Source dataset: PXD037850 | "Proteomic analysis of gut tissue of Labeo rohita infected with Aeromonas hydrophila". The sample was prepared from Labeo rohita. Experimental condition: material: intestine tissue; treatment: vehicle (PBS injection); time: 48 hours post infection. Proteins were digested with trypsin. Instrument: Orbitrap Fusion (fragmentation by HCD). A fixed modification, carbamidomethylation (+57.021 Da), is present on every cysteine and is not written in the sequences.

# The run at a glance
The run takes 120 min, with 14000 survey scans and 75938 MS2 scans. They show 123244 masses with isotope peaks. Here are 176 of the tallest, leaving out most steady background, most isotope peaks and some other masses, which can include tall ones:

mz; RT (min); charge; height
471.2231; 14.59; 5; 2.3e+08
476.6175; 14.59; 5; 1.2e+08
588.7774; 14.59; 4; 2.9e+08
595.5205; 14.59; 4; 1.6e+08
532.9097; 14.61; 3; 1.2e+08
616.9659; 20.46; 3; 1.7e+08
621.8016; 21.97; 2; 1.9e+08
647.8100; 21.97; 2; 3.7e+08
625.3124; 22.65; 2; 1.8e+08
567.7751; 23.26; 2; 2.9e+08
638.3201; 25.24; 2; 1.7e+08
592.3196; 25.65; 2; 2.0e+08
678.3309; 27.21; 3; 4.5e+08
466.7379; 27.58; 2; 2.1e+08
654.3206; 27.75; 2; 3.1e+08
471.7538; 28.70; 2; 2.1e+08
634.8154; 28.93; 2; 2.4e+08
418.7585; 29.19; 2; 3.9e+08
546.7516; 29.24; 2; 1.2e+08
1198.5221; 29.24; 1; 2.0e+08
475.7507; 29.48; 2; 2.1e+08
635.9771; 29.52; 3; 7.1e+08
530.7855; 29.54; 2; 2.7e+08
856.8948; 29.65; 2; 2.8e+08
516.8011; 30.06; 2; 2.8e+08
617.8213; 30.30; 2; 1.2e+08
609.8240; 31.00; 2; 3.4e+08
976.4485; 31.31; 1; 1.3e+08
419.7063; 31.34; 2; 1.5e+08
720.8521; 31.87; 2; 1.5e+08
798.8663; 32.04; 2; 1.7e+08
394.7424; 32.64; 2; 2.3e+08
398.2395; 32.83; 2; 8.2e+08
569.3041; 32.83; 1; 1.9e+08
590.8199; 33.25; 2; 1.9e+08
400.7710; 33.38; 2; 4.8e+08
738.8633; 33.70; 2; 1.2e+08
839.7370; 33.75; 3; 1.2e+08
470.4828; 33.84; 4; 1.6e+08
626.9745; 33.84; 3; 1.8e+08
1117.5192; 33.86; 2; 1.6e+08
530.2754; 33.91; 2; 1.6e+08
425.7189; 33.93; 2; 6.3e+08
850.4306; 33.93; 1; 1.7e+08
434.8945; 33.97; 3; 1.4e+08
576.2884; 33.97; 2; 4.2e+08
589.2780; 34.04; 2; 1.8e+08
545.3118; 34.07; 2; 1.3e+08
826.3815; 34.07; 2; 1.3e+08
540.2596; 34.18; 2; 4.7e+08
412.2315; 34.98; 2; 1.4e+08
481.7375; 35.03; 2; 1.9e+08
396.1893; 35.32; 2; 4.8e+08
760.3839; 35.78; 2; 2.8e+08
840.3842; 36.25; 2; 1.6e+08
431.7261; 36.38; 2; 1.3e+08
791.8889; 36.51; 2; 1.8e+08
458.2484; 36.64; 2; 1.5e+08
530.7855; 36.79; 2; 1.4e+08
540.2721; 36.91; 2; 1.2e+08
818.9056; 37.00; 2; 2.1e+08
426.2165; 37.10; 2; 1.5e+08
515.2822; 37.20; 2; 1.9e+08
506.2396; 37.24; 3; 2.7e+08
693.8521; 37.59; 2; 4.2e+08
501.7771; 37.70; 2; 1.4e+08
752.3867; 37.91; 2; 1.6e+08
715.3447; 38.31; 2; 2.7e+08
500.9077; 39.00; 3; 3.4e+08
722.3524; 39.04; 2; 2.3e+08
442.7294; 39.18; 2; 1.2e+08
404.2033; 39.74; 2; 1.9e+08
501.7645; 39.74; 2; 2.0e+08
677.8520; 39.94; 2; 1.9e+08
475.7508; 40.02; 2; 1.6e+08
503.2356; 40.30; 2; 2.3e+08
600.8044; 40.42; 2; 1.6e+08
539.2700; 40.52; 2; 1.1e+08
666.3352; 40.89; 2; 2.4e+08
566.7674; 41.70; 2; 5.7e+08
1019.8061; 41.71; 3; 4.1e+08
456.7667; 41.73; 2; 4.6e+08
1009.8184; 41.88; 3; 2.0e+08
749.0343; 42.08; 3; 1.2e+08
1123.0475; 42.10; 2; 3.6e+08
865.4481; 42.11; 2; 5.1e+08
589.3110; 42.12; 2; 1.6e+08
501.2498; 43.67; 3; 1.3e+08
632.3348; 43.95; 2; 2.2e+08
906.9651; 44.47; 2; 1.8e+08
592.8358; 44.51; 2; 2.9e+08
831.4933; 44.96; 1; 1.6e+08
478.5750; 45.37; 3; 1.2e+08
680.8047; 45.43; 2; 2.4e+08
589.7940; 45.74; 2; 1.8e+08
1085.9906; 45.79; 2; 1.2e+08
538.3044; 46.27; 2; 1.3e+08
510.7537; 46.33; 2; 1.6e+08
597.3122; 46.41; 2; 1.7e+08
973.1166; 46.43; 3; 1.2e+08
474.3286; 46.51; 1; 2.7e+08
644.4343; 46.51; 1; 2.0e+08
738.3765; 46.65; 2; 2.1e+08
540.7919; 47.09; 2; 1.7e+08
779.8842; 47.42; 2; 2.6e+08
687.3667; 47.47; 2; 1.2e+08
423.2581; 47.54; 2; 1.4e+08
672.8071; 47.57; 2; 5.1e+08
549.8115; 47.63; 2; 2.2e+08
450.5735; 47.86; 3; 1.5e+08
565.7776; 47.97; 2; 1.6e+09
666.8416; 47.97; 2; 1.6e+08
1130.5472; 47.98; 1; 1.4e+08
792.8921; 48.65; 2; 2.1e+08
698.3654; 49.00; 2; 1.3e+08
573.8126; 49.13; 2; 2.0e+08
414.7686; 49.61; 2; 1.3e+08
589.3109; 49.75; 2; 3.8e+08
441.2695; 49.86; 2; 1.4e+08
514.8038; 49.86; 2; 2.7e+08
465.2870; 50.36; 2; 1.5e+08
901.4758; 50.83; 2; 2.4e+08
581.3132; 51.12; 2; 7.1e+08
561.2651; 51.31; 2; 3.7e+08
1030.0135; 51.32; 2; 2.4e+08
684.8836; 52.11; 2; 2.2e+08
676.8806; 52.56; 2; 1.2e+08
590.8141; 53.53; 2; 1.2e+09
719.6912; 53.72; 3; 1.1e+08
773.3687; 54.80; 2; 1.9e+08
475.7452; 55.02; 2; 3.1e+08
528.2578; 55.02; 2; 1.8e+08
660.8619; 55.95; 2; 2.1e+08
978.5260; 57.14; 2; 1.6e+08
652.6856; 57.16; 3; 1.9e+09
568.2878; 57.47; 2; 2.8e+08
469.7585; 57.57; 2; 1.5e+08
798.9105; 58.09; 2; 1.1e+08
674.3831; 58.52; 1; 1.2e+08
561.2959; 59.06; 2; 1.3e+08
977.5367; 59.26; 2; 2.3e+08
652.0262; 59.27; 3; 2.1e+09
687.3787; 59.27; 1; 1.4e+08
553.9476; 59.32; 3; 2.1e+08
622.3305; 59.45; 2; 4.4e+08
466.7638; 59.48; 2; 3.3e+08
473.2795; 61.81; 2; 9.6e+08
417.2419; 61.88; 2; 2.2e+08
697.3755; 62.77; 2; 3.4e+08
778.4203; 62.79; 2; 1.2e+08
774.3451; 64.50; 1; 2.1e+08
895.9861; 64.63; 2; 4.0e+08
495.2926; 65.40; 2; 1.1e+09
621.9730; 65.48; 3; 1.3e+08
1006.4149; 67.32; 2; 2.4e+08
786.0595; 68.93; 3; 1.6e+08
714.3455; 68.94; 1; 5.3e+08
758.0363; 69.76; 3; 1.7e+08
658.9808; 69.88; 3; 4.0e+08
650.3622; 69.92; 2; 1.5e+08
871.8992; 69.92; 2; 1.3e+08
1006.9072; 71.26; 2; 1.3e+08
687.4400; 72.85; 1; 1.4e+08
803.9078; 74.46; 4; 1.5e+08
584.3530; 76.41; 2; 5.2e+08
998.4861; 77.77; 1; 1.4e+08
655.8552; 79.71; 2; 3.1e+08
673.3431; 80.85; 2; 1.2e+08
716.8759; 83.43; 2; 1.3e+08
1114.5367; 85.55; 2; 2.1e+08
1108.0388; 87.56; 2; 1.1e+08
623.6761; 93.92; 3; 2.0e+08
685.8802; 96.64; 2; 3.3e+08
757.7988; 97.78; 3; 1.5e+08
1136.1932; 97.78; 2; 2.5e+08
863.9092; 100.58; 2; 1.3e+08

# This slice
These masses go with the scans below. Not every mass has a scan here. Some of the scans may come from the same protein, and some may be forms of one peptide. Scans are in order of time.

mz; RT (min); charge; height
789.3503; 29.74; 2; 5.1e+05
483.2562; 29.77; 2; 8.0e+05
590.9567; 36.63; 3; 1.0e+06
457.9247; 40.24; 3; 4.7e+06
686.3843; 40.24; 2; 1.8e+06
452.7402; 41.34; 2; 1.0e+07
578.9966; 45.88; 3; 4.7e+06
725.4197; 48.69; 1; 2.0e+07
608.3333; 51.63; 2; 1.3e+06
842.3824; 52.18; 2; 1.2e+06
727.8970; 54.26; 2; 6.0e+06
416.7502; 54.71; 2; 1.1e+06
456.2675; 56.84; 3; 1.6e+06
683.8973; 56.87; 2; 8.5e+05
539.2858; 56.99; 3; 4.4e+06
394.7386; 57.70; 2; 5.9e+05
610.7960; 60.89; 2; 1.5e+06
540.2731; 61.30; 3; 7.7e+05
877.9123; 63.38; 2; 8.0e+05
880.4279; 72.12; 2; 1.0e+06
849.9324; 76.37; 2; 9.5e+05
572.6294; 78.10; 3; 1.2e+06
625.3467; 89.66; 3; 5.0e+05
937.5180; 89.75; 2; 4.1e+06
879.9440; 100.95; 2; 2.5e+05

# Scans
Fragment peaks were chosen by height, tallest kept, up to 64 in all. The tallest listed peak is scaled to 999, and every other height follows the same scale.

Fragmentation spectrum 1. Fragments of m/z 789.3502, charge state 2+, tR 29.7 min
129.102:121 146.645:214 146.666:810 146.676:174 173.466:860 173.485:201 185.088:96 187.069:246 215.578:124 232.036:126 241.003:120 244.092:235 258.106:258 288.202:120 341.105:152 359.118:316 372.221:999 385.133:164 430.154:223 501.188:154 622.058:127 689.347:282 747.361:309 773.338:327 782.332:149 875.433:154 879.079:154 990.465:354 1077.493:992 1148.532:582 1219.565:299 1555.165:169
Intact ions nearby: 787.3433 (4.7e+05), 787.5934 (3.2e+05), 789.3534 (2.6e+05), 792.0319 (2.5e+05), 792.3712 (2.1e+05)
Assigned peaks: 129.10 -> y1-H2O+, 187.07 -> internal DA, 244.09 -> b3+, 258.11 -> internal ADA, 341.11 -> b4-H2O+, 359.12 -> b4+, 372.22 -> y3+, 430.15 -> b5+, 501.19 -> b6+, 689.35 -> y6+, 875.43 -> y8+, 990.47 -> y9+, 1077.49 -> y10+, 1148.53 -> y11+, 1219.57 -> y12+
Peptide candidates: {"GDADAASDSVESTPQK": "almost certain, 99%"}
From: Sister chromatid cohesion PDS5-like protein (H4Q32_013282, A0ABQ8M2E9)

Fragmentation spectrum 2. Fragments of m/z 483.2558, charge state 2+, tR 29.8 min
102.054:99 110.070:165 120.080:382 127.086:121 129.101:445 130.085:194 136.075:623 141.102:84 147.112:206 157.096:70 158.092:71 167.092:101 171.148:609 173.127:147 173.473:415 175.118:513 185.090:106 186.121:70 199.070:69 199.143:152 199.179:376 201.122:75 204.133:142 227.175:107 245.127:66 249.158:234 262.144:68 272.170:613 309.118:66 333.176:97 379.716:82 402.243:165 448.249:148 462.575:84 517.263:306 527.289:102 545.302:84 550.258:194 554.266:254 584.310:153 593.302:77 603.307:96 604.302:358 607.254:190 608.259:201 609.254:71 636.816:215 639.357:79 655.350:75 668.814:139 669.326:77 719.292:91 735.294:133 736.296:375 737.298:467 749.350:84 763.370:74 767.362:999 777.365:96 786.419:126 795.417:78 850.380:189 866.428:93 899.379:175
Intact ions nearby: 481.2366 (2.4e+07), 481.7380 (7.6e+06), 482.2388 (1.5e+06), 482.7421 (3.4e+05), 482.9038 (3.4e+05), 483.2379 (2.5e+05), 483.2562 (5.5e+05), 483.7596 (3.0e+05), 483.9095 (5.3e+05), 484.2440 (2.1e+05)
Assigned peaks: 136.08 -> imm Y, 158.09 -> y1-NH3+, 171.15 -> a2+, 175.12 -> y1+, 199.14 -> b2+, 402.24 -> y3+, 604.30 -> y5+, 749.35 -> y6-H2O+, 767.36 -> y6+, 866.43 -> y7+
Peptide candidates: {"VVYSDVQR": "almost certain, 99%"}
From: Homeobox CDX-1-like protein (ROHU_005853, A0A498N548)

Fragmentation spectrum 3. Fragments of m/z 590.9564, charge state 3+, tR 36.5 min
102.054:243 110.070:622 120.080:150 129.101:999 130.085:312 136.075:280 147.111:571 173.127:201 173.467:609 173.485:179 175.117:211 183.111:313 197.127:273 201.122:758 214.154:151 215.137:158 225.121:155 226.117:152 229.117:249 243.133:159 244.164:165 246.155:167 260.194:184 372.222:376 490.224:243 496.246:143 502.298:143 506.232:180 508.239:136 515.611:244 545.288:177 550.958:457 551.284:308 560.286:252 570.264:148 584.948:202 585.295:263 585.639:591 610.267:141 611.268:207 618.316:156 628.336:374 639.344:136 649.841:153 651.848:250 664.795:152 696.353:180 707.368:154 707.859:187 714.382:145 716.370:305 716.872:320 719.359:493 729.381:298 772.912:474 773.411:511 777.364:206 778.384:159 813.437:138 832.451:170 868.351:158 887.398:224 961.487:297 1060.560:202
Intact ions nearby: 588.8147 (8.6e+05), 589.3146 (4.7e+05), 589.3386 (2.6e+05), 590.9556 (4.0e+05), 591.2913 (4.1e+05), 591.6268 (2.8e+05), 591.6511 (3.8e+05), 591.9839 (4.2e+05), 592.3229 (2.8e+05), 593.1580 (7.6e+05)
Assigned peaks: 102.05 -> imm E, 110.07 -> imm H, 120.08 -> imm F, 129.10 -> a2+, 130.09 -> y1-NH3+, 147.11 -> y1+, 201.12 -> y2-NH3+, 226.12 -> internal GAP, 372.22 -> y4+, 570.26 -> b5+, 584.95 -> precursor-H2O+++, 628.34 -> y8+, 664.80 -> b13++, 729.38 -> y9+, 777.36 -> b16++, 887.40 -> b8-H2O+
Peptide candidates: {"VGEHFFSTHTGAGAPGAK": "highly likely, 90%"}
From: Cytochrome b-c1 complex subunit mitochondrial-like protein (ROHU_028871, A0A498M3I4)
Apparently also in the isolation window: EVLENKVEITKDEAR, 3+, precursor 591.65. Ions: 175.12 -> y1+, 229.12 -> b2+, 246.16 -> y2+, 490.22 -> y4+, 618.32 -> y5+, 719.36 -> y6+, 832.45 -> y7+, 961.49 -> y8+, 1060.56 -> y9+

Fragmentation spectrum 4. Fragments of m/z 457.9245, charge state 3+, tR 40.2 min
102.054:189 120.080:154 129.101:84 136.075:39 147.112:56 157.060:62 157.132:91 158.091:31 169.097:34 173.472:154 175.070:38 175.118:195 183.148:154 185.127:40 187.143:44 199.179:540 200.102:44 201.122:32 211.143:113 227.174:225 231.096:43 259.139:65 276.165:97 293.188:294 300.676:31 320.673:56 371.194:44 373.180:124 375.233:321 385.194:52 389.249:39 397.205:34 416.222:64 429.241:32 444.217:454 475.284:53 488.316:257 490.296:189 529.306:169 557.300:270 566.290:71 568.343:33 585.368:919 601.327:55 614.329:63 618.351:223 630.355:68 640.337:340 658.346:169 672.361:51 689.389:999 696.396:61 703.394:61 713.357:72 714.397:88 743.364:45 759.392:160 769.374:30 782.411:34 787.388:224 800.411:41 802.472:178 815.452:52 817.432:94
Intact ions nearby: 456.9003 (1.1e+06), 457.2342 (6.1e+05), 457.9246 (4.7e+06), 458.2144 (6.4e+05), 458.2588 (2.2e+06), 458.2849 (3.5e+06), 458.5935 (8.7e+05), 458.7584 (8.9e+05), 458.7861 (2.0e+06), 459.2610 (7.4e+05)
Assigned peaks: 102.05 -> imm E, 157.13 -> internal AL-CO, 158.09 -> y1-NH3+, 175.12 -> y1+, 183.15 -> internal PL-CO, 185.13 -> internal AL, 201.12 -> internal VT, 211.14 -> internal PL, 231.10 -> internal TE, 259.14 -> y2-NH3+, 276.17 -> y2+, 293.19 -> y5++, 320.67 -> b6-H2O++, 373.18 -> b3+, 375.23 -> y3+, 385.19 -> b7-H2O++, 416.22 -> a4+, 444.22 -> b4+, 488.32 -> y4+, 529.31 -> a5+, 557.30 -> b5+, 568.34 -> y5-NH3+, 585.37 -> y5+, 630.36 -> a6+, 640.34 -> b6-H2O+, 658.35 -> b6+, 696.40 -> y6-H2O+, 759.39 -> a7+, 769.37 -> b7-H2O+, 787.39 -> b7+, 815.45 -> y7+
Peptide candidates: {"RSEALTEPLVTR": "almost certain, 99%"}
From: Cytochrome b-c1 complex subunit mitochondrial-like protein (ROHU_028871, A0A498M3I4)
Apparently also in the isolation window: LLAQTTLR, 2+, precursor 458.28. Ions: 227.17 -> b2+, 389.25 -> y3+, 490.30 -> y4+, 618.35 -> y5+, 689.39 -> y6+, 802.47 -> y7+

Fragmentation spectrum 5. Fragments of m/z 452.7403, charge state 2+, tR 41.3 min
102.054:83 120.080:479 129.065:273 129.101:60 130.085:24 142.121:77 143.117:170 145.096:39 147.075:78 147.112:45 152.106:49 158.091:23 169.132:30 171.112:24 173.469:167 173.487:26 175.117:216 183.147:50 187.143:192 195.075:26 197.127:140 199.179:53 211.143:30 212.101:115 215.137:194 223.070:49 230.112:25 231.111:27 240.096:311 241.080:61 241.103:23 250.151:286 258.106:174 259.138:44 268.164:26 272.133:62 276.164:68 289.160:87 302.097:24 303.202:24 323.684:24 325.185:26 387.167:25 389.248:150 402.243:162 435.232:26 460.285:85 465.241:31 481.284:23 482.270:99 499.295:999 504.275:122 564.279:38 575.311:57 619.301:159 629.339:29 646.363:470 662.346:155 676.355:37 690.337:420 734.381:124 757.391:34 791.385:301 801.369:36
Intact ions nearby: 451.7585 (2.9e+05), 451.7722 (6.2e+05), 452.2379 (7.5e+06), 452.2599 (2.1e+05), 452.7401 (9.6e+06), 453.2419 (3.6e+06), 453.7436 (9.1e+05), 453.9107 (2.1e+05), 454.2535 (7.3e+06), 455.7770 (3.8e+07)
Assigned peaks: 158.09 -> y1-NH3+, 175.12 -> y1+, 187.14 -> a2+, 197.13 -> b2-H2O+, 215.14 -> b2+, 259.14 -> y2-NH3+, 268.16 -> b3-H2O+, 276.16 -> y2+, 302.10 -> internal ADD, 389.25 -> y3+, 504.28 -> y4+, 619.30 -> y5+, 690.34 -> y6+, 791.39 -> y7+
Peptide candidates: {"LTADDLTR": "almost certain, 99%"}
From: Cytochrome b-c1 complex subunit mitochondrial-like protein (ROHU_028871, A0A498M3I4)

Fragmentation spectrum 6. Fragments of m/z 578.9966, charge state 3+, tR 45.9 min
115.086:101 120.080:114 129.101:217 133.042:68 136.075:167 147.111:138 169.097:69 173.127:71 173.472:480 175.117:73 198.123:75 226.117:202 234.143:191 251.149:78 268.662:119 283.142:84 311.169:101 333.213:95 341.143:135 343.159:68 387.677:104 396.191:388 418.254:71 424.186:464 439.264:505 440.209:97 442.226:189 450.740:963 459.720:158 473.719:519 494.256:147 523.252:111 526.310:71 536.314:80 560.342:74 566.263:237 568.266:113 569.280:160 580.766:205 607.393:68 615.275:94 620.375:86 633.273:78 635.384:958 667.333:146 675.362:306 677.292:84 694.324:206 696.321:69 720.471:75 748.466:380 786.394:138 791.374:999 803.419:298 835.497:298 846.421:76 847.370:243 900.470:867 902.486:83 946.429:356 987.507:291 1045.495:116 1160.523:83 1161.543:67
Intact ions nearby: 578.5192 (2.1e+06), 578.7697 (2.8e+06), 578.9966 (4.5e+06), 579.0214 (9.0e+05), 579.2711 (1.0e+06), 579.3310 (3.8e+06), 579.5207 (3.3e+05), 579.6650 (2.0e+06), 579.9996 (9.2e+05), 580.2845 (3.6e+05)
Assigned peaks: 129.10 -> y1-H2O+, 147.11 -> y1+, 169.10 -> internal PA, 198.12 -> internal PQ-CO, 226.12 -> internal PQ, 234.14 -> y2+, 268.66 -> b6++, 311.17 -> internal PAAA, 333.21 -> y3+, 341.14 -> internal PQD, 343.16 -> internal QDV, 418.25 -> b9++, 439.26 -> b5+, 440.21 -> internal PQDV, 442.23 -> y8-NH3++, 450.74 -> y8++, 494.26 -> y9++, 536.31 -> b6+, 560.34 -> y5+, 568.27 -> internal PQDVQ, 607.39 -> a7+, 635.38 -> b7+, 667.33 -> internal PQDVQV, 675.36 -> y6+, 720.47 -> a8+, 748.47 -> b8+, 786.39 -> y7-NH3+, 803.42 -> y7+, 835.50 -> b9+, 900.47 -> y8+, 987.51 -> y9+
Peptide candidates: {"KPAAAPVLSPQDVQVSK": "almost certain, 99%"}
From: Cytochrome b-c1 complex subunit mitochondrial-like protein (ROHU_028871, A0A498M3I4)

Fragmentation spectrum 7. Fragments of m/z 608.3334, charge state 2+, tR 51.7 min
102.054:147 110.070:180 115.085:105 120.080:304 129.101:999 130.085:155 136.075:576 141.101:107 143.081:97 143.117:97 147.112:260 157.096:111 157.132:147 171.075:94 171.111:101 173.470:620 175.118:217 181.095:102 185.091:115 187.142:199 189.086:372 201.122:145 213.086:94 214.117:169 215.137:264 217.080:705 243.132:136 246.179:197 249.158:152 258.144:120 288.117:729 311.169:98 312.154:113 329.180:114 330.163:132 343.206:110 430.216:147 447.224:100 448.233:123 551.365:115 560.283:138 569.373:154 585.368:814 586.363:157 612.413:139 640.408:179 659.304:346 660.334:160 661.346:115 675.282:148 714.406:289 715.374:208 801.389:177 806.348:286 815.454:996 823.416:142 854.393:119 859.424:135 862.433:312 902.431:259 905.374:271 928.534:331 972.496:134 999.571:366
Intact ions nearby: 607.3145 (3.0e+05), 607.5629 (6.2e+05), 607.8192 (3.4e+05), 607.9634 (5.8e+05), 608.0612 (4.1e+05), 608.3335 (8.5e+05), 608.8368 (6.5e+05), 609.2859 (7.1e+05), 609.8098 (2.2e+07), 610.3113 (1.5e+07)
Compared with scan 4, this peptide measures about 156.10 Da lighter. Recurring here: scan 4's y1+, y5+ and y7+. Shifted by that mass: that scan's b3+ to 217.08 (b2+ here), b4+ to 288.12 (b3+ here).
Assigned peaks: 102.05 -> imm E, 175.12 -> y1+, 189.09 -> a2+, 217.08 -> b2+, 288.12 -> b3+, 585.37 -> y5+, 714.41 -> y6+, 815.45 -> y7+, 823.42 -> b8-H2O+, 928.53 -> y8+, 999.57 -> y9+
Peptide candidates: {"SEALTEPLVTR": "almost certain, 99%"}
From: Cytochrome b-c1 complex subunit mitochondrial-like protein (ROHU_028871, A0A498M3I4)

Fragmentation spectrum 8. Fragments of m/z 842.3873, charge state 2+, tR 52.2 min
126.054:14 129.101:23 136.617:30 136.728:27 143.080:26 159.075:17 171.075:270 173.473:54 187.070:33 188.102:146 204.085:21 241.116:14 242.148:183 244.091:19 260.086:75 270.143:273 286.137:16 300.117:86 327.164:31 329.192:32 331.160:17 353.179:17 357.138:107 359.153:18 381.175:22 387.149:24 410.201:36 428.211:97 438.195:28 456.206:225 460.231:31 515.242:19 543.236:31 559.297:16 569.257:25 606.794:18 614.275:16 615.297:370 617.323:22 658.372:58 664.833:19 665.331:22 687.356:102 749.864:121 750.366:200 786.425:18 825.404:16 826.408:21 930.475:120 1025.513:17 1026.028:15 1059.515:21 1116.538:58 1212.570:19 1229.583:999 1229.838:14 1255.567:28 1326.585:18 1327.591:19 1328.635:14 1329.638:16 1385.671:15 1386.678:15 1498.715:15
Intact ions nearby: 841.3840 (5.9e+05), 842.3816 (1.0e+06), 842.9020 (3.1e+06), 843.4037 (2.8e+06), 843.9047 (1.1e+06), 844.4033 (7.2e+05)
Assigned peaks: 129.10 -> y1-H2O+, 260.09 -> b3+, 331.16 -> a4+, 359.15 -> b4+, 658.37 -> y6+
Peptide candidates: {"SGDVASCYADPTLAEK": "about even, 60%"}
From: UDP-N-acetylglucosamine 4-epimerase (H4Q32_011048, A0ABQ8LUM9), if the peptide is right

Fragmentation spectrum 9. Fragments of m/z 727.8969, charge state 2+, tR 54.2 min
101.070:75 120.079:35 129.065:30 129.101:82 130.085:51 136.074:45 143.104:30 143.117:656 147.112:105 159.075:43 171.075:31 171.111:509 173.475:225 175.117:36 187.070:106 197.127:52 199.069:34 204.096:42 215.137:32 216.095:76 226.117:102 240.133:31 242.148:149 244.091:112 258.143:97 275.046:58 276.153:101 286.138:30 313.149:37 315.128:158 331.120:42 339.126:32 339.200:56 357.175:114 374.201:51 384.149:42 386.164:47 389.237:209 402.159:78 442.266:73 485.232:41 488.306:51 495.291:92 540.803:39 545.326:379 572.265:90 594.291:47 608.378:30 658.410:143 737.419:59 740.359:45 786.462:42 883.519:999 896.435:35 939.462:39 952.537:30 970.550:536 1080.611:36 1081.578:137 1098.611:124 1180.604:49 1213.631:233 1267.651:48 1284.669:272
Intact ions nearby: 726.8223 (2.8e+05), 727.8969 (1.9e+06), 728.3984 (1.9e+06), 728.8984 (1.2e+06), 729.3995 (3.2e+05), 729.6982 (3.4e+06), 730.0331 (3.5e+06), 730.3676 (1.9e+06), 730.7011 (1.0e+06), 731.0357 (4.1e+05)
Assigned peaks: 101.07 -> imm Q, 129.10 -> y1-H2O+, 130.09 -> y1-NH3+, 143.12 -> a2+, 147.11 -> y1+, 159.08 -> internal AD-CO, 171.11 -> b2+, 187.07 -> internal AD, 216.10 -> internal QS, 226.12 -> internal PQ, 242.15 -> b3+, 244.09 -> internal DQ, 258.14 -> y2-H2O+, 276.15 -> y2+, 286.14 -> internal VAD, 313.15 -> internal QSP, 315.13 -> internal ADQ, 331.12 -> internal DQS, 339.20 -> internal PQI, 357.18 -> b4+, 389.24 -> y3+, 402.16 -> internal ADQS, 442.27 -> y8++, 485.23 -> b5+, 488.31 -> y4+, 495.29 -> internal PQIGV, 540.80 -> y10-H2O++, 545.33 -> y5+, 572.27 -> b6+, 658.41 -> y6+, 786.46 -> y7+, 883.52 -> y8+, 952.54 -> y9-H2O+, 970.55 -> y9+, 1081.58 -> y10-NH3+, 1098.61 -> y10+, 1213.63 -> y11+, 1267.65 -> y12-NH3+, 1284.67 -> y12+
Peptide candidates: {"AVADQSPQIGVLEK": "almost certain, 99%"}
From: Cytochrome b-c1 complex subunit mitochondrial-like protein (ROHU_028871, A0A498M3I4)

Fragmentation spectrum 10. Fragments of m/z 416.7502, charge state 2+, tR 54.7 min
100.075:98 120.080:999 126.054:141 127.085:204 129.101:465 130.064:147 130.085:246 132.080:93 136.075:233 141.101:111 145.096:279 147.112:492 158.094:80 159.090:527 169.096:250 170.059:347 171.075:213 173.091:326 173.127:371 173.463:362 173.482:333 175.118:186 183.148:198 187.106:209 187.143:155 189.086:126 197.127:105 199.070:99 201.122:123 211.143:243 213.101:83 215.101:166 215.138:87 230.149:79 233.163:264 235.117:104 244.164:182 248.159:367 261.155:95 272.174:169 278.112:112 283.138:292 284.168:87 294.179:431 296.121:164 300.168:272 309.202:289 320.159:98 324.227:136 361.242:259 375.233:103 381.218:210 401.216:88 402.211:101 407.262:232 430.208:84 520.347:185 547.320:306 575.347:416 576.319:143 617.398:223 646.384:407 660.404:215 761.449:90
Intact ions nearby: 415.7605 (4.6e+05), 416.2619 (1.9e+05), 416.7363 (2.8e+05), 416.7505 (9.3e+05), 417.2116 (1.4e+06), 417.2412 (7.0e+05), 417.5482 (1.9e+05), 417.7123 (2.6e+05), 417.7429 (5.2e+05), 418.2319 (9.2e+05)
Assigned peaks: 129.10 -> y1-H2O+, 130.09 -> y1-NH3+, 145.10 -> a2+, 147.11 -> y1+, 159.09 -> imm W, 173.09 -> b2+, 230.15 -> y2-H2O+, 248.16 -> y2+, 361.24 -> y3+, 401.22 -> internal TLW, 547.32 -> y4+, 660.40 -> y5+, 761.45 -> y6+
Peptide candidates: {"ATLWLTK": "highly likely, 95%"}
From: Regulator of microtubule dynamics protein 1 (H4Q32_019824, A0ABQ8LFL8)

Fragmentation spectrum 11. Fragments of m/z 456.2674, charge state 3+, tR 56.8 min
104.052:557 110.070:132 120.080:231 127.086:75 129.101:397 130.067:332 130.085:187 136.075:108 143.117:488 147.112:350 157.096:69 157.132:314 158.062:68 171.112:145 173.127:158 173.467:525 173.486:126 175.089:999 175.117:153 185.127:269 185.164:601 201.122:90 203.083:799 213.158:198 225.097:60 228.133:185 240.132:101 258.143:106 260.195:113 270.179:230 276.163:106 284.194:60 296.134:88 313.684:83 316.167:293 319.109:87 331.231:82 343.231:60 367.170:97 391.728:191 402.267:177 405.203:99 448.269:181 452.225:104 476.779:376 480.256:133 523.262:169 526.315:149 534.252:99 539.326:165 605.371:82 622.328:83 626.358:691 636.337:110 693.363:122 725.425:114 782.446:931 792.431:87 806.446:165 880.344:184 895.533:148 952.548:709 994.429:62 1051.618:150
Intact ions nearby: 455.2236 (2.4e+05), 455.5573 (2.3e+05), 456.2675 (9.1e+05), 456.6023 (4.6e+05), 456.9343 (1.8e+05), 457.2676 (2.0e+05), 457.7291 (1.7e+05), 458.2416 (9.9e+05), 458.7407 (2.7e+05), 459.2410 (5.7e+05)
Assigned peaks: 104.05 -> imm M, 110.07 -> imm H, 129.10 -> y1-H2O+, 130.09 -> y1-NH3+, 143.12 -> internal GL-CO, 147.11 -> y1+, 157.10 -> internal VG, 157.13 -> internal AL-CO, 171.11 -> internal GL, 175.09 -> a2+, 185.13 -> internal AL, 185.16 -> internal LV-CO, 203.08 -> b2+, 213.16 -> internal LV, 225.10 -> internal SH, 228.13 -> internal GLG, 260.20 -> y2+, 270.18 -> internal LVG, 284.19 -> internal ALV, 296.13 -> internal SHA, 313.68 -> y6++, 316.17 -> b3+, 331.23 -> y3+, 367.17 -> internal SHAA, 391.73 -> y8++, 402.27 -> y4+, 448.27 -> y9++, 476.78 -> y10++, 526.32 -> y11++, 539.33 -> y5+, 626.36 -> y6+, 725.43 -> y7+, 782.45 -> y8+, 895.53 -> y9+, 952.55 -> y10+, 1051.62 -> y11+
Peptide candidates: {"MALVGLGVSHAALK": "almost certain, 99%"}
From: Cytochrome b-c1 complex subunit mitochondrial-like protein (ROHU_028871, A0A498M3I4)

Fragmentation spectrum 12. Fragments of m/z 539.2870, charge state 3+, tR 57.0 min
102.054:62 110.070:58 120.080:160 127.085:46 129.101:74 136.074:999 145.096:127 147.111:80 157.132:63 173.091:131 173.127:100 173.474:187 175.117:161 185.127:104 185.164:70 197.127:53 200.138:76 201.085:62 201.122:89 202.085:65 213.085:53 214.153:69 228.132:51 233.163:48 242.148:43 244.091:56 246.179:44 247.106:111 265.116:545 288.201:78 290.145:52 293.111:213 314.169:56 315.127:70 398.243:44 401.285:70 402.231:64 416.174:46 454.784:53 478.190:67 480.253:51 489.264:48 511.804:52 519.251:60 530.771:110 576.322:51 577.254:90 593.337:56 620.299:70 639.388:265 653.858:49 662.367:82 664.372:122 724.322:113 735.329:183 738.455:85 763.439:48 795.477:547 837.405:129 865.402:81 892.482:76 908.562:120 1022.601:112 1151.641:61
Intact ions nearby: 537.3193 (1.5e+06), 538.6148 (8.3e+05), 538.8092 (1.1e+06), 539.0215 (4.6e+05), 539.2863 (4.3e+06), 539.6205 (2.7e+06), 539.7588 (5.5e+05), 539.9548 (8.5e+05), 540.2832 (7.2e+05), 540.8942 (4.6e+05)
Assigned peaks: 102.05 -> imm E, 110.07 -> imm H, 136.07 -> imm Y, 145.10 -> internal TA-CO, 173.09 -> internal TA, 173.13 -> internal VT-CO, 175.12 -> y1+, 200.14 -> internal NL-CO, 201.09 -> internal AE, 201.12 -> internal VT, 228.13 -> internal NL, 244.09 -> internal EN, 265.12 -> a2+, 288.20 -> y2+, 293.11 -> b2+, 315.13 -> internal AEN, 398.24 -> y7++, 401.29 -> y3+, 416.17 -> internal TAEN, 454.78 -> y8++, 511.80 -> y9++, 576.32 -> y10++, 639.39 -> y5+, 653.86 -> y12-NH3++, 662.37 -> y12++, 738.46 -> y6+, 795.48 -> y7+, 908.56 -> y8+, 1022.60 -> y9+, 1151.64 -> y10+
Peptide candidates: {"YETAENLGVTHILR": "almost certain, 99%"}
From: Cytochrome b-c1 complex subunit mitochondrial-like protein (ROHU_028871, A0A498M3I4)

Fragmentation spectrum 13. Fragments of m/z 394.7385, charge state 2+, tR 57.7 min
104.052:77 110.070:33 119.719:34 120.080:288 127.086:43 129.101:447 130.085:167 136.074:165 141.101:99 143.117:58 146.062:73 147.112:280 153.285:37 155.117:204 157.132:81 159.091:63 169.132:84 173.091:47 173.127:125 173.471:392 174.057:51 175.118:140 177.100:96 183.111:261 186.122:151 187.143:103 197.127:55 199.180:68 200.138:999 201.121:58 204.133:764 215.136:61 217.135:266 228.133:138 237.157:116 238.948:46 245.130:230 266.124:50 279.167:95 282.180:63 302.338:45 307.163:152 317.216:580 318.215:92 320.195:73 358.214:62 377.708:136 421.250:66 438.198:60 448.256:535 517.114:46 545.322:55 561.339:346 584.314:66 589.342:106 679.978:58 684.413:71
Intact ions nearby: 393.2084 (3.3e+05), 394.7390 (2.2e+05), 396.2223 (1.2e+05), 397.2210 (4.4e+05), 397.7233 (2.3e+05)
Assigned peaks: 104.05 -> imm M, 129.10 -> y1-H2O+, 130.09 -> y1-NH3+, 147.11 -> y1+, 186.12 -> y2-H2O+, 200.14 -> a2+, 204.13 -> y2+, 217.14 -> internal LM-CO, 228.13 -> b2+, 245.13 -> internal LM, 317.22 -> y3+, 358.21 -> internal LLM, 448.26 -> y4+, 561.34 -> y5+
Peptide candidates: {"NLLMLGK": "highly likely, 90%"}
From: Regulator of microtubule dynamics protein 1 (H4Q32_019824, A0ABQ8LFL8)

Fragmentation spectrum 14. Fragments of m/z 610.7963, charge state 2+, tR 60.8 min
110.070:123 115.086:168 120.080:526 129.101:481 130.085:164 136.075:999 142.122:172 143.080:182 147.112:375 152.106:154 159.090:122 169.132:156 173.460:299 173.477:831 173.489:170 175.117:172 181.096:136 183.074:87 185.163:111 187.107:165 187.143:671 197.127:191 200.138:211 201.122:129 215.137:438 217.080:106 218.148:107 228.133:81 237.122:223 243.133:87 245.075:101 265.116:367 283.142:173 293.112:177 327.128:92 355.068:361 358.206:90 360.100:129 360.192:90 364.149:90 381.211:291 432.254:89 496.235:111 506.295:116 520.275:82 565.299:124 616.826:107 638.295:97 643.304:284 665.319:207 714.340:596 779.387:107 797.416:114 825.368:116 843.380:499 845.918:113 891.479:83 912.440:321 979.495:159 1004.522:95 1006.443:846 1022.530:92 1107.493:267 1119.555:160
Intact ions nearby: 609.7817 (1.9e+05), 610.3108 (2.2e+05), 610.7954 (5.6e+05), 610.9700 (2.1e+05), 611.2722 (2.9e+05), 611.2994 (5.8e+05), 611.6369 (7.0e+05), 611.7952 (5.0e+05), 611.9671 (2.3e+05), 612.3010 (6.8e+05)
Assigned peaks: 120.08 -> imm F, 129.10 -> y1-H2O+, 130.09 -> y1-NH3+, 136.08 -> imm Y, 147.11 -> y1+, 187.14 -> a2+, 197.13 -> b2-H2O+, 200.14 -> y2-H2O+, 201.12 -> y2-NH3+, 215.14 -> b2+, 218.15 -> y2+, 237.12 -> internal TY-CO, 265.12 -> internal TY, 293.11 -> internal YE, 360.19 -> b3-H2O+, 364.15 -> internal YEA, 381.21 -> y3+, 496.24 -> y4+, 643.30 -> y5+, 714.34 -> y6+, 825.37 -> y7-H2O+, 843.38 -> y7+, 1006.44 -> y8+, 1107.49 -> y9+
Peptide candidates: {"LTYEAFDYAK": "almost certain, 99%"}
From: Regulator of microtubule dynamics protein 1 (H4Q32_019824, A0ABQ8LFL8)

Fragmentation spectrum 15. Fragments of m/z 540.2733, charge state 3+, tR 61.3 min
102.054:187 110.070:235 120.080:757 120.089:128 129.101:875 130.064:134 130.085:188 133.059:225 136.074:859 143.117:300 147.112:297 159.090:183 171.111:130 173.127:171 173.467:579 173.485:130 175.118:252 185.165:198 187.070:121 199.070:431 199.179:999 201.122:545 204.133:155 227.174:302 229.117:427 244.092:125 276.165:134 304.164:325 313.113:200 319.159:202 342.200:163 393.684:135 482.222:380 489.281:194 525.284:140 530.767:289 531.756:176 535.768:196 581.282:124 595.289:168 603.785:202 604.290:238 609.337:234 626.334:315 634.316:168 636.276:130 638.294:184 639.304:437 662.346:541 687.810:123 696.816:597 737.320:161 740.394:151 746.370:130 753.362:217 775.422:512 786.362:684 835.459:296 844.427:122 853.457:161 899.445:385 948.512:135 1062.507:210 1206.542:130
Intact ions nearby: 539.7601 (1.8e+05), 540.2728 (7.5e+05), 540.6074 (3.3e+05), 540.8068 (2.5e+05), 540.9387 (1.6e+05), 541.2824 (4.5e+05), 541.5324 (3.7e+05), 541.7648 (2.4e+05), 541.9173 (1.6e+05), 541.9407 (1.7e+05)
Assigned peaks: 110.07 -> imm H, 136.07 -> imm Y, 175.12 -> y1+, 199.18 -> a2+, 227.17 -> b2+, 244.09 -> internal DAG, 342.20 -> b3+, 393.68 -> y6++, 531.76 -> y8++, 603.79 -> y10++, 604.29 -> y10++ isotope, 626.33 -> y5+, 639.30 -> y11++, 687.81 -> y12-H2O++, 696.82 -> y12++, 753.36 -> y13++, 786.36 -> y6+, 899.45 -> y7+, 1062.51 -> y8+
Peptide candidates: {"LLDAGSYICHSLNR": "almost certain, 99%"}
From: UDP-N-acetylglucosamine 4-epimerase (H4Q32_011048, A0ABQ8LUM9)

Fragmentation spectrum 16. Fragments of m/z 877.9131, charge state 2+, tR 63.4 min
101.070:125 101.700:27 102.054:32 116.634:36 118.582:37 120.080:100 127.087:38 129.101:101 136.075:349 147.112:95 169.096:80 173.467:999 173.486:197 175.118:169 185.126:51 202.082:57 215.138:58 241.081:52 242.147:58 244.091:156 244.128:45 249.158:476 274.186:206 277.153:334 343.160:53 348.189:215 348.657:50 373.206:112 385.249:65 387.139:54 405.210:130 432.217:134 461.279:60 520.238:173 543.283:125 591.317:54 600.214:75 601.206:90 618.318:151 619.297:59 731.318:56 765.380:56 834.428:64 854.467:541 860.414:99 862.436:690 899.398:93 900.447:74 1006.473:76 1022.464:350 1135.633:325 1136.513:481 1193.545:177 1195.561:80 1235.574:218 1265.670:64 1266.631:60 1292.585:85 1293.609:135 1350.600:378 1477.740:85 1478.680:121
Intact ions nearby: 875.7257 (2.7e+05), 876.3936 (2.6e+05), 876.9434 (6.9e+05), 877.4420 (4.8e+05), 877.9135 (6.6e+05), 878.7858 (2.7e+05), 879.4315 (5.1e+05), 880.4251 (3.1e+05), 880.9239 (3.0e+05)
Assigned peaks: 101.07 -> imm Q, 102.05 -> imm E, 120.08 -> imm F, 136.08 -> imm Y, 175.12 -> y1+, 242.15 -> internal LQ, 244.09 -> internal QD, 249.16 -> a2+, 277.15 -> b2+, 343.16 -> internal QDV, 405.21 -> b3+, 432.22 -> y3+, 520.24 -> b4+, 618.32 -> y5+, 731.32 -> y12-NH3++, 765.38 -> y6+, 862.44 -> y7+, 1022.46 -> y8+, 1136.51 -> y9+, 1235.57 -> y10+, 1350.60 -> y11+
Peptide candidates: {"YLQDVNCPFSVQER": "almost certain, 99%"}
From: RNA transcription, translation and transport factor protein (ROHU_011375, A0A498LP40)

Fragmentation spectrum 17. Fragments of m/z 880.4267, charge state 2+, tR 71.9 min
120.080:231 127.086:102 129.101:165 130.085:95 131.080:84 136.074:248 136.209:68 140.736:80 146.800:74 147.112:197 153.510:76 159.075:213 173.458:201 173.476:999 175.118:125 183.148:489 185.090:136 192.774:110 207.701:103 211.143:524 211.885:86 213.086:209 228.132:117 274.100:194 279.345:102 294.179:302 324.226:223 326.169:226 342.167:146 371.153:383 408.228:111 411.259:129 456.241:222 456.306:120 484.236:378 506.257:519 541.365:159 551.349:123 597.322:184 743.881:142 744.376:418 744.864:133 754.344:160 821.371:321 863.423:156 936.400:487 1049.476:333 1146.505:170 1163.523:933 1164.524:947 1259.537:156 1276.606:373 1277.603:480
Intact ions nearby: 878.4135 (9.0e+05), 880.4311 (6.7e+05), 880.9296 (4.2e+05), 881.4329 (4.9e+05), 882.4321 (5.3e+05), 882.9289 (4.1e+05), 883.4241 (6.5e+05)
Assigned peaks: 120.08 -> imm F, 129.10 -> y1-H2O+, 130.09 -> y1-NH3+, 131.08 -> a2+, 147.11 -> y1+, 159.08 -> b2+, 183.15 -> internal PL-CO, 185.09 -> internal DP-CO, 211.14 -> internal PL, 213.09 -> internal DP, 228.13 -> internal IN, 274.10 -> b3+, 294.18 -> y2+, 324.23 -> internal PLI, 326.17 -> internal DPL, 371.15 -> b4+, 456.24 -> a5+, 484.24 -> b5+, 506.26 -> y4+, 551.35 -> internal PLINL, 597.32 -> b6+, 743.88 -> y13++, 821.37 -> y7+, 936.40 -> y8+, 1049.48 -> y9+, 1146.51 -> y10-NH3+, 1163.52 -> y10+, 1164.52 -> y10+ isotope, 1276.61 -> y11+, 1277.60 -> y11+ isotope
Peptide candidates: {"SADPLINLDSNNPDFK": "almost certain, 99%"}
From: RNA transcription, translation and transport factor protein (ROHU_011375, A0A498LP40)

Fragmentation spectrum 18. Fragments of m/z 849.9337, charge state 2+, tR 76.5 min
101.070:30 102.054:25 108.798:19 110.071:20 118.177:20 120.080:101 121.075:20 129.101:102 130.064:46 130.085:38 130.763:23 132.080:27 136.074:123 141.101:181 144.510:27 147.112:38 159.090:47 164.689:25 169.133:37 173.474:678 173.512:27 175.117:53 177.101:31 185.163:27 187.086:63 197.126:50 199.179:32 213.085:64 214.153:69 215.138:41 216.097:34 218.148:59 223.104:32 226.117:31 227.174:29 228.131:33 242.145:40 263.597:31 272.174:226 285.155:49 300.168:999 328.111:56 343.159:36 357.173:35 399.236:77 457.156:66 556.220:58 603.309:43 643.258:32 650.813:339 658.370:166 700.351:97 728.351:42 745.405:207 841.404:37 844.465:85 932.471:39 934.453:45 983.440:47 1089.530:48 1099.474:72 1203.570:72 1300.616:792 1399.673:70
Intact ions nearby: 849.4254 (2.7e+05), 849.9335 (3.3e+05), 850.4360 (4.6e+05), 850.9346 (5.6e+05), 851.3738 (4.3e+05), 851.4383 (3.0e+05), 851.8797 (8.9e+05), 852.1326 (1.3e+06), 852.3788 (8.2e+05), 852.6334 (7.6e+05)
Assigned peaks: 102.05 -> imm E, 129.10 -> y1-H2O+, 130.09 -> y1-NH3+, 147.11 -> y1+, 159.09 -> imm W, 169.13 -> internal VP-CO, 197.13 -> internal VP, 213.09 -> internal PD, 215.14 -> internal TL, 218.15 -> y2+, 272.17 -> a2+, 300.17 -> b2+, 328.11 -> internal PDD, 399.24 -> b3+, 457.16 -> internal PDDE, 556.22 -> internal PDDEV, 650.81 -> y12++, 658.37 -> y6+, 700.35 -> y13++, 745.41 -> y7+, 844.47 -> y8+, 1203.57 -> y11+, 1300.62 -> y12+, 1399.67 -> y13+
Peptide candidates: {"LWVPDDEVSPETLAK": "almost certain, 99%"}
From: Sister chromatid cohesion PDS5-like protein (H4Q32_013282, A0ABQ8M2E9)

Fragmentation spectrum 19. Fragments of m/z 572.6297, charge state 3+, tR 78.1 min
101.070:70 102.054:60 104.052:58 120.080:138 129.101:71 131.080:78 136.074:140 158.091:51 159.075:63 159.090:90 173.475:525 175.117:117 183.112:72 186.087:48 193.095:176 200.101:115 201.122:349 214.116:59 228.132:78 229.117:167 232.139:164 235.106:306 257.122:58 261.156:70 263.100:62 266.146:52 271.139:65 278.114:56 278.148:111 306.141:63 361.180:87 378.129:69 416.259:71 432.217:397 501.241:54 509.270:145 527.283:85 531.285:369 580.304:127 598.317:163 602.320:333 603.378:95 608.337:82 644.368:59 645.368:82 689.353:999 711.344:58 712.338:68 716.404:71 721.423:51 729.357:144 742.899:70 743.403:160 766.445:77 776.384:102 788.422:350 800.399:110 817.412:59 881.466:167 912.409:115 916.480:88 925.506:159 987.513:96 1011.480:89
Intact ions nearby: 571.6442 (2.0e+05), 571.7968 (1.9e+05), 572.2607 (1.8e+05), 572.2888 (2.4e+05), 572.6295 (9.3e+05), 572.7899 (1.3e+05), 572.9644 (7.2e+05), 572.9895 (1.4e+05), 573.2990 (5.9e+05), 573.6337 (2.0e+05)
Assigned peaks: 101.07 -> imm Q, 102.05 -> a1+, 104.05 -> imm M, 131.08 -> internal SA-CO, 158.09 -> y1-NH3+, 159.08 -> internal SA, 175.12 -> y1+, 186.09 -> internal NA, 200.10 -> internal AQ, 201.12 -> a2+, 228.13 -> internal IN, 229.12 -> b2+, 232.14 -> y2+, 257.12 -> internal NAA, 266.15 -> y5++, 361.18 -> y3+, 432.22 -> y4+, 509.27 -> b5-H2O+, 527.28 -> b5+, 531.29 -> y5+, 580.30 -> b6-H2O+, 598.32 -> b6+, 602.32 -> y6+, 689.35 -> y7+, 711.34 -> b7-H2O+, 729.36 -> b7+, 788.42 -> y8+, 800.40 -> b8+, 916.48 -> y9+, 987.51 -> y10+
Peptide candidates: {"EVINAAMAQVSAVAEGR": "almost certain, 99%"}
From: Cytochrome b-c1 complex subunit mitochondrial-like protein (ROHU_028871, A0A498M3I4)

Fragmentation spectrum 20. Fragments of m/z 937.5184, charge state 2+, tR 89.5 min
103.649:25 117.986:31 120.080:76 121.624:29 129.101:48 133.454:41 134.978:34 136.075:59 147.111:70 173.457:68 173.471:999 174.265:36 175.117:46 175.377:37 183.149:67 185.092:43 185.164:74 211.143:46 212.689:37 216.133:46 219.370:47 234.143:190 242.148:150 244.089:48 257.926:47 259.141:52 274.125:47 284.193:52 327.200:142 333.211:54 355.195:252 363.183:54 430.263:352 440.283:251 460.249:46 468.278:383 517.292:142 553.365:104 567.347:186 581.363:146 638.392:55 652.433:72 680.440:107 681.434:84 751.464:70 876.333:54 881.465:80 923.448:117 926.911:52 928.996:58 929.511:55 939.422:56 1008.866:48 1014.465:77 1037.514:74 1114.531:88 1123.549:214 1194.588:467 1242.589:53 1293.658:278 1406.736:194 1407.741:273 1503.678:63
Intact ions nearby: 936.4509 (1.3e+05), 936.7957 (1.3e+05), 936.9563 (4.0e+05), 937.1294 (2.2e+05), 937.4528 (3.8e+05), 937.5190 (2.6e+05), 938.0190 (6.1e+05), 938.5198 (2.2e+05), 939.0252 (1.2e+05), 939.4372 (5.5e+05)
Assigned peaks: 129.10 -> y1-H2O+, 136.08 -> imm Y, 147.11 -> y1+, 183.15 -> a2+, 185.09 -> internal PS, 211.14 -> b2+, 216.13 -> y2-H2O+, 234.14 -> y2+, 244.09 -> internal EN, 284.19 -> internal GLL, 327.20 -> a4+, 333.21 -> y3+, 355.20 -> b4+, 430.26 -> y4+, 440.28 -> a5+, 468.28 -> b5+, 517.29 -> y5+, 553.37 -> a6+, 567.35 -> internal PSGLLV, 581.36 -> b6+, 751.46 -> b8+, 923.45 -> y8+, 929.00 -> precursor-NH3++, 1123.55 -> y10+, 1194.59 -> y11+, 1293.66 -> y12+, 1406.74 -> y13+, 1407.74 -> y13+ isotope
Peptide candidates: {"LPSGLLVASLENYSPVSK": "almost certain, 99%"}
From: Cytochrome b-c1 complex subunit mitochondrial-like protein (ROHU_028871, A0A498M3I4)

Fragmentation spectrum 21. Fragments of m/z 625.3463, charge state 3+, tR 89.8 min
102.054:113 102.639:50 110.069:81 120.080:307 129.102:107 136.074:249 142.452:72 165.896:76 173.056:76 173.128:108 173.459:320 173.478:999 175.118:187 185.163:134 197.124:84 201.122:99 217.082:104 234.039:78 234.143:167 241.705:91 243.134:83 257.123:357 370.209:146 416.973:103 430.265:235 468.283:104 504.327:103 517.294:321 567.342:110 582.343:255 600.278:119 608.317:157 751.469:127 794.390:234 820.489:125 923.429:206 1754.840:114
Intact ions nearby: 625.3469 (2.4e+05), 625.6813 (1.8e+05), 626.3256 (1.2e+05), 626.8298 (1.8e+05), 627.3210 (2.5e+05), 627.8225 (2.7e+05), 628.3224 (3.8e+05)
The same neutral mass as scan 20, in a different charge state and at about the same time. Recurring here: scan 20's b5+, b8+, y2+, y4+, y5+ and y8+.
Assigned peaks: 102.05 -> imm E, 129.10 -> y1-H2O+, 136.07 -> imm Y, 234.14 -> y2+, 430.27 -> y4+, 468.28 -> b5+, 517.29 -> y5+, 567.34 -> internal PSGLLV, 751.47 -> b8+, 794.39 -> y7+, 820.49 -> b9-H2O+, 923.43 -> y8+
Peptide candidates: {"LPSGLLVASLENYSPVSK": "highly likely, 90%"}
From: Cytochrome b-c1 complex subunit mitochondrial-like protein (ROHU_028871, A0A498M3I4)

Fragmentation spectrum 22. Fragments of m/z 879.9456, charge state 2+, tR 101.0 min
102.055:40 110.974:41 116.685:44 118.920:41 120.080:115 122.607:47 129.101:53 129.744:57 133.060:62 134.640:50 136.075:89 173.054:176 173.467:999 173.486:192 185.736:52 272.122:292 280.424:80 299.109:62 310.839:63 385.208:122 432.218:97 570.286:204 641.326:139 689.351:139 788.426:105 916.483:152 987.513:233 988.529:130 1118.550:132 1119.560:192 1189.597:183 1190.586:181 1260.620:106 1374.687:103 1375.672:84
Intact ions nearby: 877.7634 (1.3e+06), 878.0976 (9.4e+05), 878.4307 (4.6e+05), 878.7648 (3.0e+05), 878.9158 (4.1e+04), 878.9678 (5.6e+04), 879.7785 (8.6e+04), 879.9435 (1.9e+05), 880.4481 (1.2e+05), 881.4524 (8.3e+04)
Relative to scan 19, the neutral mass is about 43.01 Da heavier. The peaks in common include that scan's y4+, y7+, y8+, y9+ and y10+. Shifted by that mass: scan 19's b2+ to 272.12, b5+ to 570.29, b6+ to 641.33.
Assigned peaks: 102.06 -> imm E, 173.05 -> b1+, 272.12 -> b2+, 385.21 -> b3+, 432.22 -> y4+, 570.29 -> b5+, 641.33 -> b6+, 689.35 -> y7+, 788.43 -> y8+, 916.48 -> y9+, 987.51 -> y10+, 1118.55 -> y11+, 1189.60 -> y12+, 1260.62 -> y13+, 1374.69 -> y14+
Peptide candidates: {"[Carbamyl]-EVINAAMAQVSAVAEGR": "highly likely, 90%"}
From: Cytochrome b-c1 complex subunit mitochondrial-like protein (ROHU_028871, A0A498M3I4)

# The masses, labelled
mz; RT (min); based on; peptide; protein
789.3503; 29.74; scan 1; GDADAASDSVESTPQK; Sister chromatid cohesion PDS5-like protein (A0ABQ8M2E9)
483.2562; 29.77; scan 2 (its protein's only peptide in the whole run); VVYSDVQR; Homeobox CDX-1-like protein (A0A498N548) (rests on one peptide)
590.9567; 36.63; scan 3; VGEHFFSTHTGAGAPGAK; Cytochrome b-c1 complex subunit mitochondrial-like protein (A0A498M3I4)
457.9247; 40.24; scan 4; RSEALTEPLVTR; Cytochrome b-c1 complex subunit mitochondrial-like protein (A0A498M3I4)
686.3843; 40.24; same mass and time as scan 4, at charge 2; RSEALTEPLVTR; Cytochrome b-c1 complex subunit mitochondrial-like protein (A0A498M3I4)
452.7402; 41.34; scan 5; LTADDLTR; Cytochrome b-c1 complex subunit mitochondrial-like protein (A0A498M3I4)
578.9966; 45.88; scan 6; KPAAAPVLSPQDVQVSK; Cytochrome b-c1 complex subunit mitochondrial-like protein (A0A498M3I4)
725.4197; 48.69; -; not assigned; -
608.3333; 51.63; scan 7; SEALTEPLVTR; Cytochrome b-c1 complex subunit mitochondrial-like protein (A0A498M3I4)
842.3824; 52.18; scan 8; SGDVASCYADPTLAEK (uncertain); UDP-N-acetylglucosamine 4-epimerase (A0ABQ8LUM9), if the peptide is right
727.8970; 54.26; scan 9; AVADQSPQIGVLEK; Cytochrome b-c1 complex subunit mitochondrial-like protein (A0A498M3I4)
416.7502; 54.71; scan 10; ATLWLTK; Regulator of microtubule dynamics protein 1 (A0ABQ8LFL8)
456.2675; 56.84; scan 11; MALVGLGVSHAALK; Cytochrome b-c1 complex subunit mitochondrial-like protein (A0A498M3I4)
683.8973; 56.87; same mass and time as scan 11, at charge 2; MALVGLGVSHAALK; Cytochrome b-c1 complex subunit mitochondrial-like protein (A0A498M3I4)
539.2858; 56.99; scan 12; YETAENLGVTHILR; Cytochrome b-c1 complex subunit mitochondrial-like protein (A0A498M3I4)
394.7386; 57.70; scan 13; NLLMLGK; Regulator of microtubule dynamics protein 1 (A0ABQ8LFL8)
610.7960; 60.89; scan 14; LTYEAFDYAK; Regulator of microtubule dynamics protein 1 (A0ABQ8LFL8)
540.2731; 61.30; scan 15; LLDAGSYICHSLNR; UDP-N-acetylglucosamine 4-epimerase (A0ABQ8LUM9)
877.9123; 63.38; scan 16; YLQDVNCPFSVQER; RNA transcription, translation and transport factor protein (A0A498LP40)
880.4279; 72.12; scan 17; SADPLINLDSNNPDFK; RNA transcription, translation and transport factor protein (A0A498LP40)
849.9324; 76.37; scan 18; LWVPDDEVSPETLAK; Sister chromatid cohesion PDS5-like protein (A0ABQ8M2E9)
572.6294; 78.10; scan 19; EVINAAMAQVSAVAEGR; Cytochrome b-c1 complex subunit mitochondrial-like protein (A0A498M3I4)
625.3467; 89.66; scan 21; LPSGLLVASLENYSPVSK; Cytochrome b-c1 complex subunit mitochondrial-like protein (A0A498M3I4)
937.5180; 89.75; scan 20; LPSGLLVASLENYSPVSK; Cytochrome b-c1 complex subunit mitochondrial-like protein (A0A498M3I4)
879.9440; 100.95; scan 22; [Carbamyl]-EVINAAMAQVSAVAEGR; Cytochrome b-c1 complex subunit mitochondrial-like protein (A0A498M3I4)

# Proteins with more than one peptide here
- Scans 1 and 18: 2 peptides of Sister chromatid cohesion PDS5-like protein (H4Q32_013282, A0ABQ8M2E9). These scans cover residues 826-840 and 1289-1304 of its 1368 residues.
- Scans 3, 4, 5, 6, 7, 9, 11, 12, 19, 20, 21 and 22: 10 peptides of Cytochrome b-c1 complex subunit mitochondrial-like protein (ROHU_028871, A0A498M3I4). These scans cover residues 20-66, 77-90, 169-182, 224-237, 239-256 and 355-379 of its 460 residues.
- Scans 10, 13 and 14: 3 peptides of Regulator of microtubule dynamics protein 1 (H4Q32_019824, A0ABQ8LFL8). These scans cover residues 124-133, 244-250 and 261-267 of its 322 residues.
- Scans 16 and 17: 2 peptides of RNA transcription, translation and transport factor protein (ROHU_011375, A0A498LP40). These scans cover residues 63-76 and 114-129 of its 242 residues.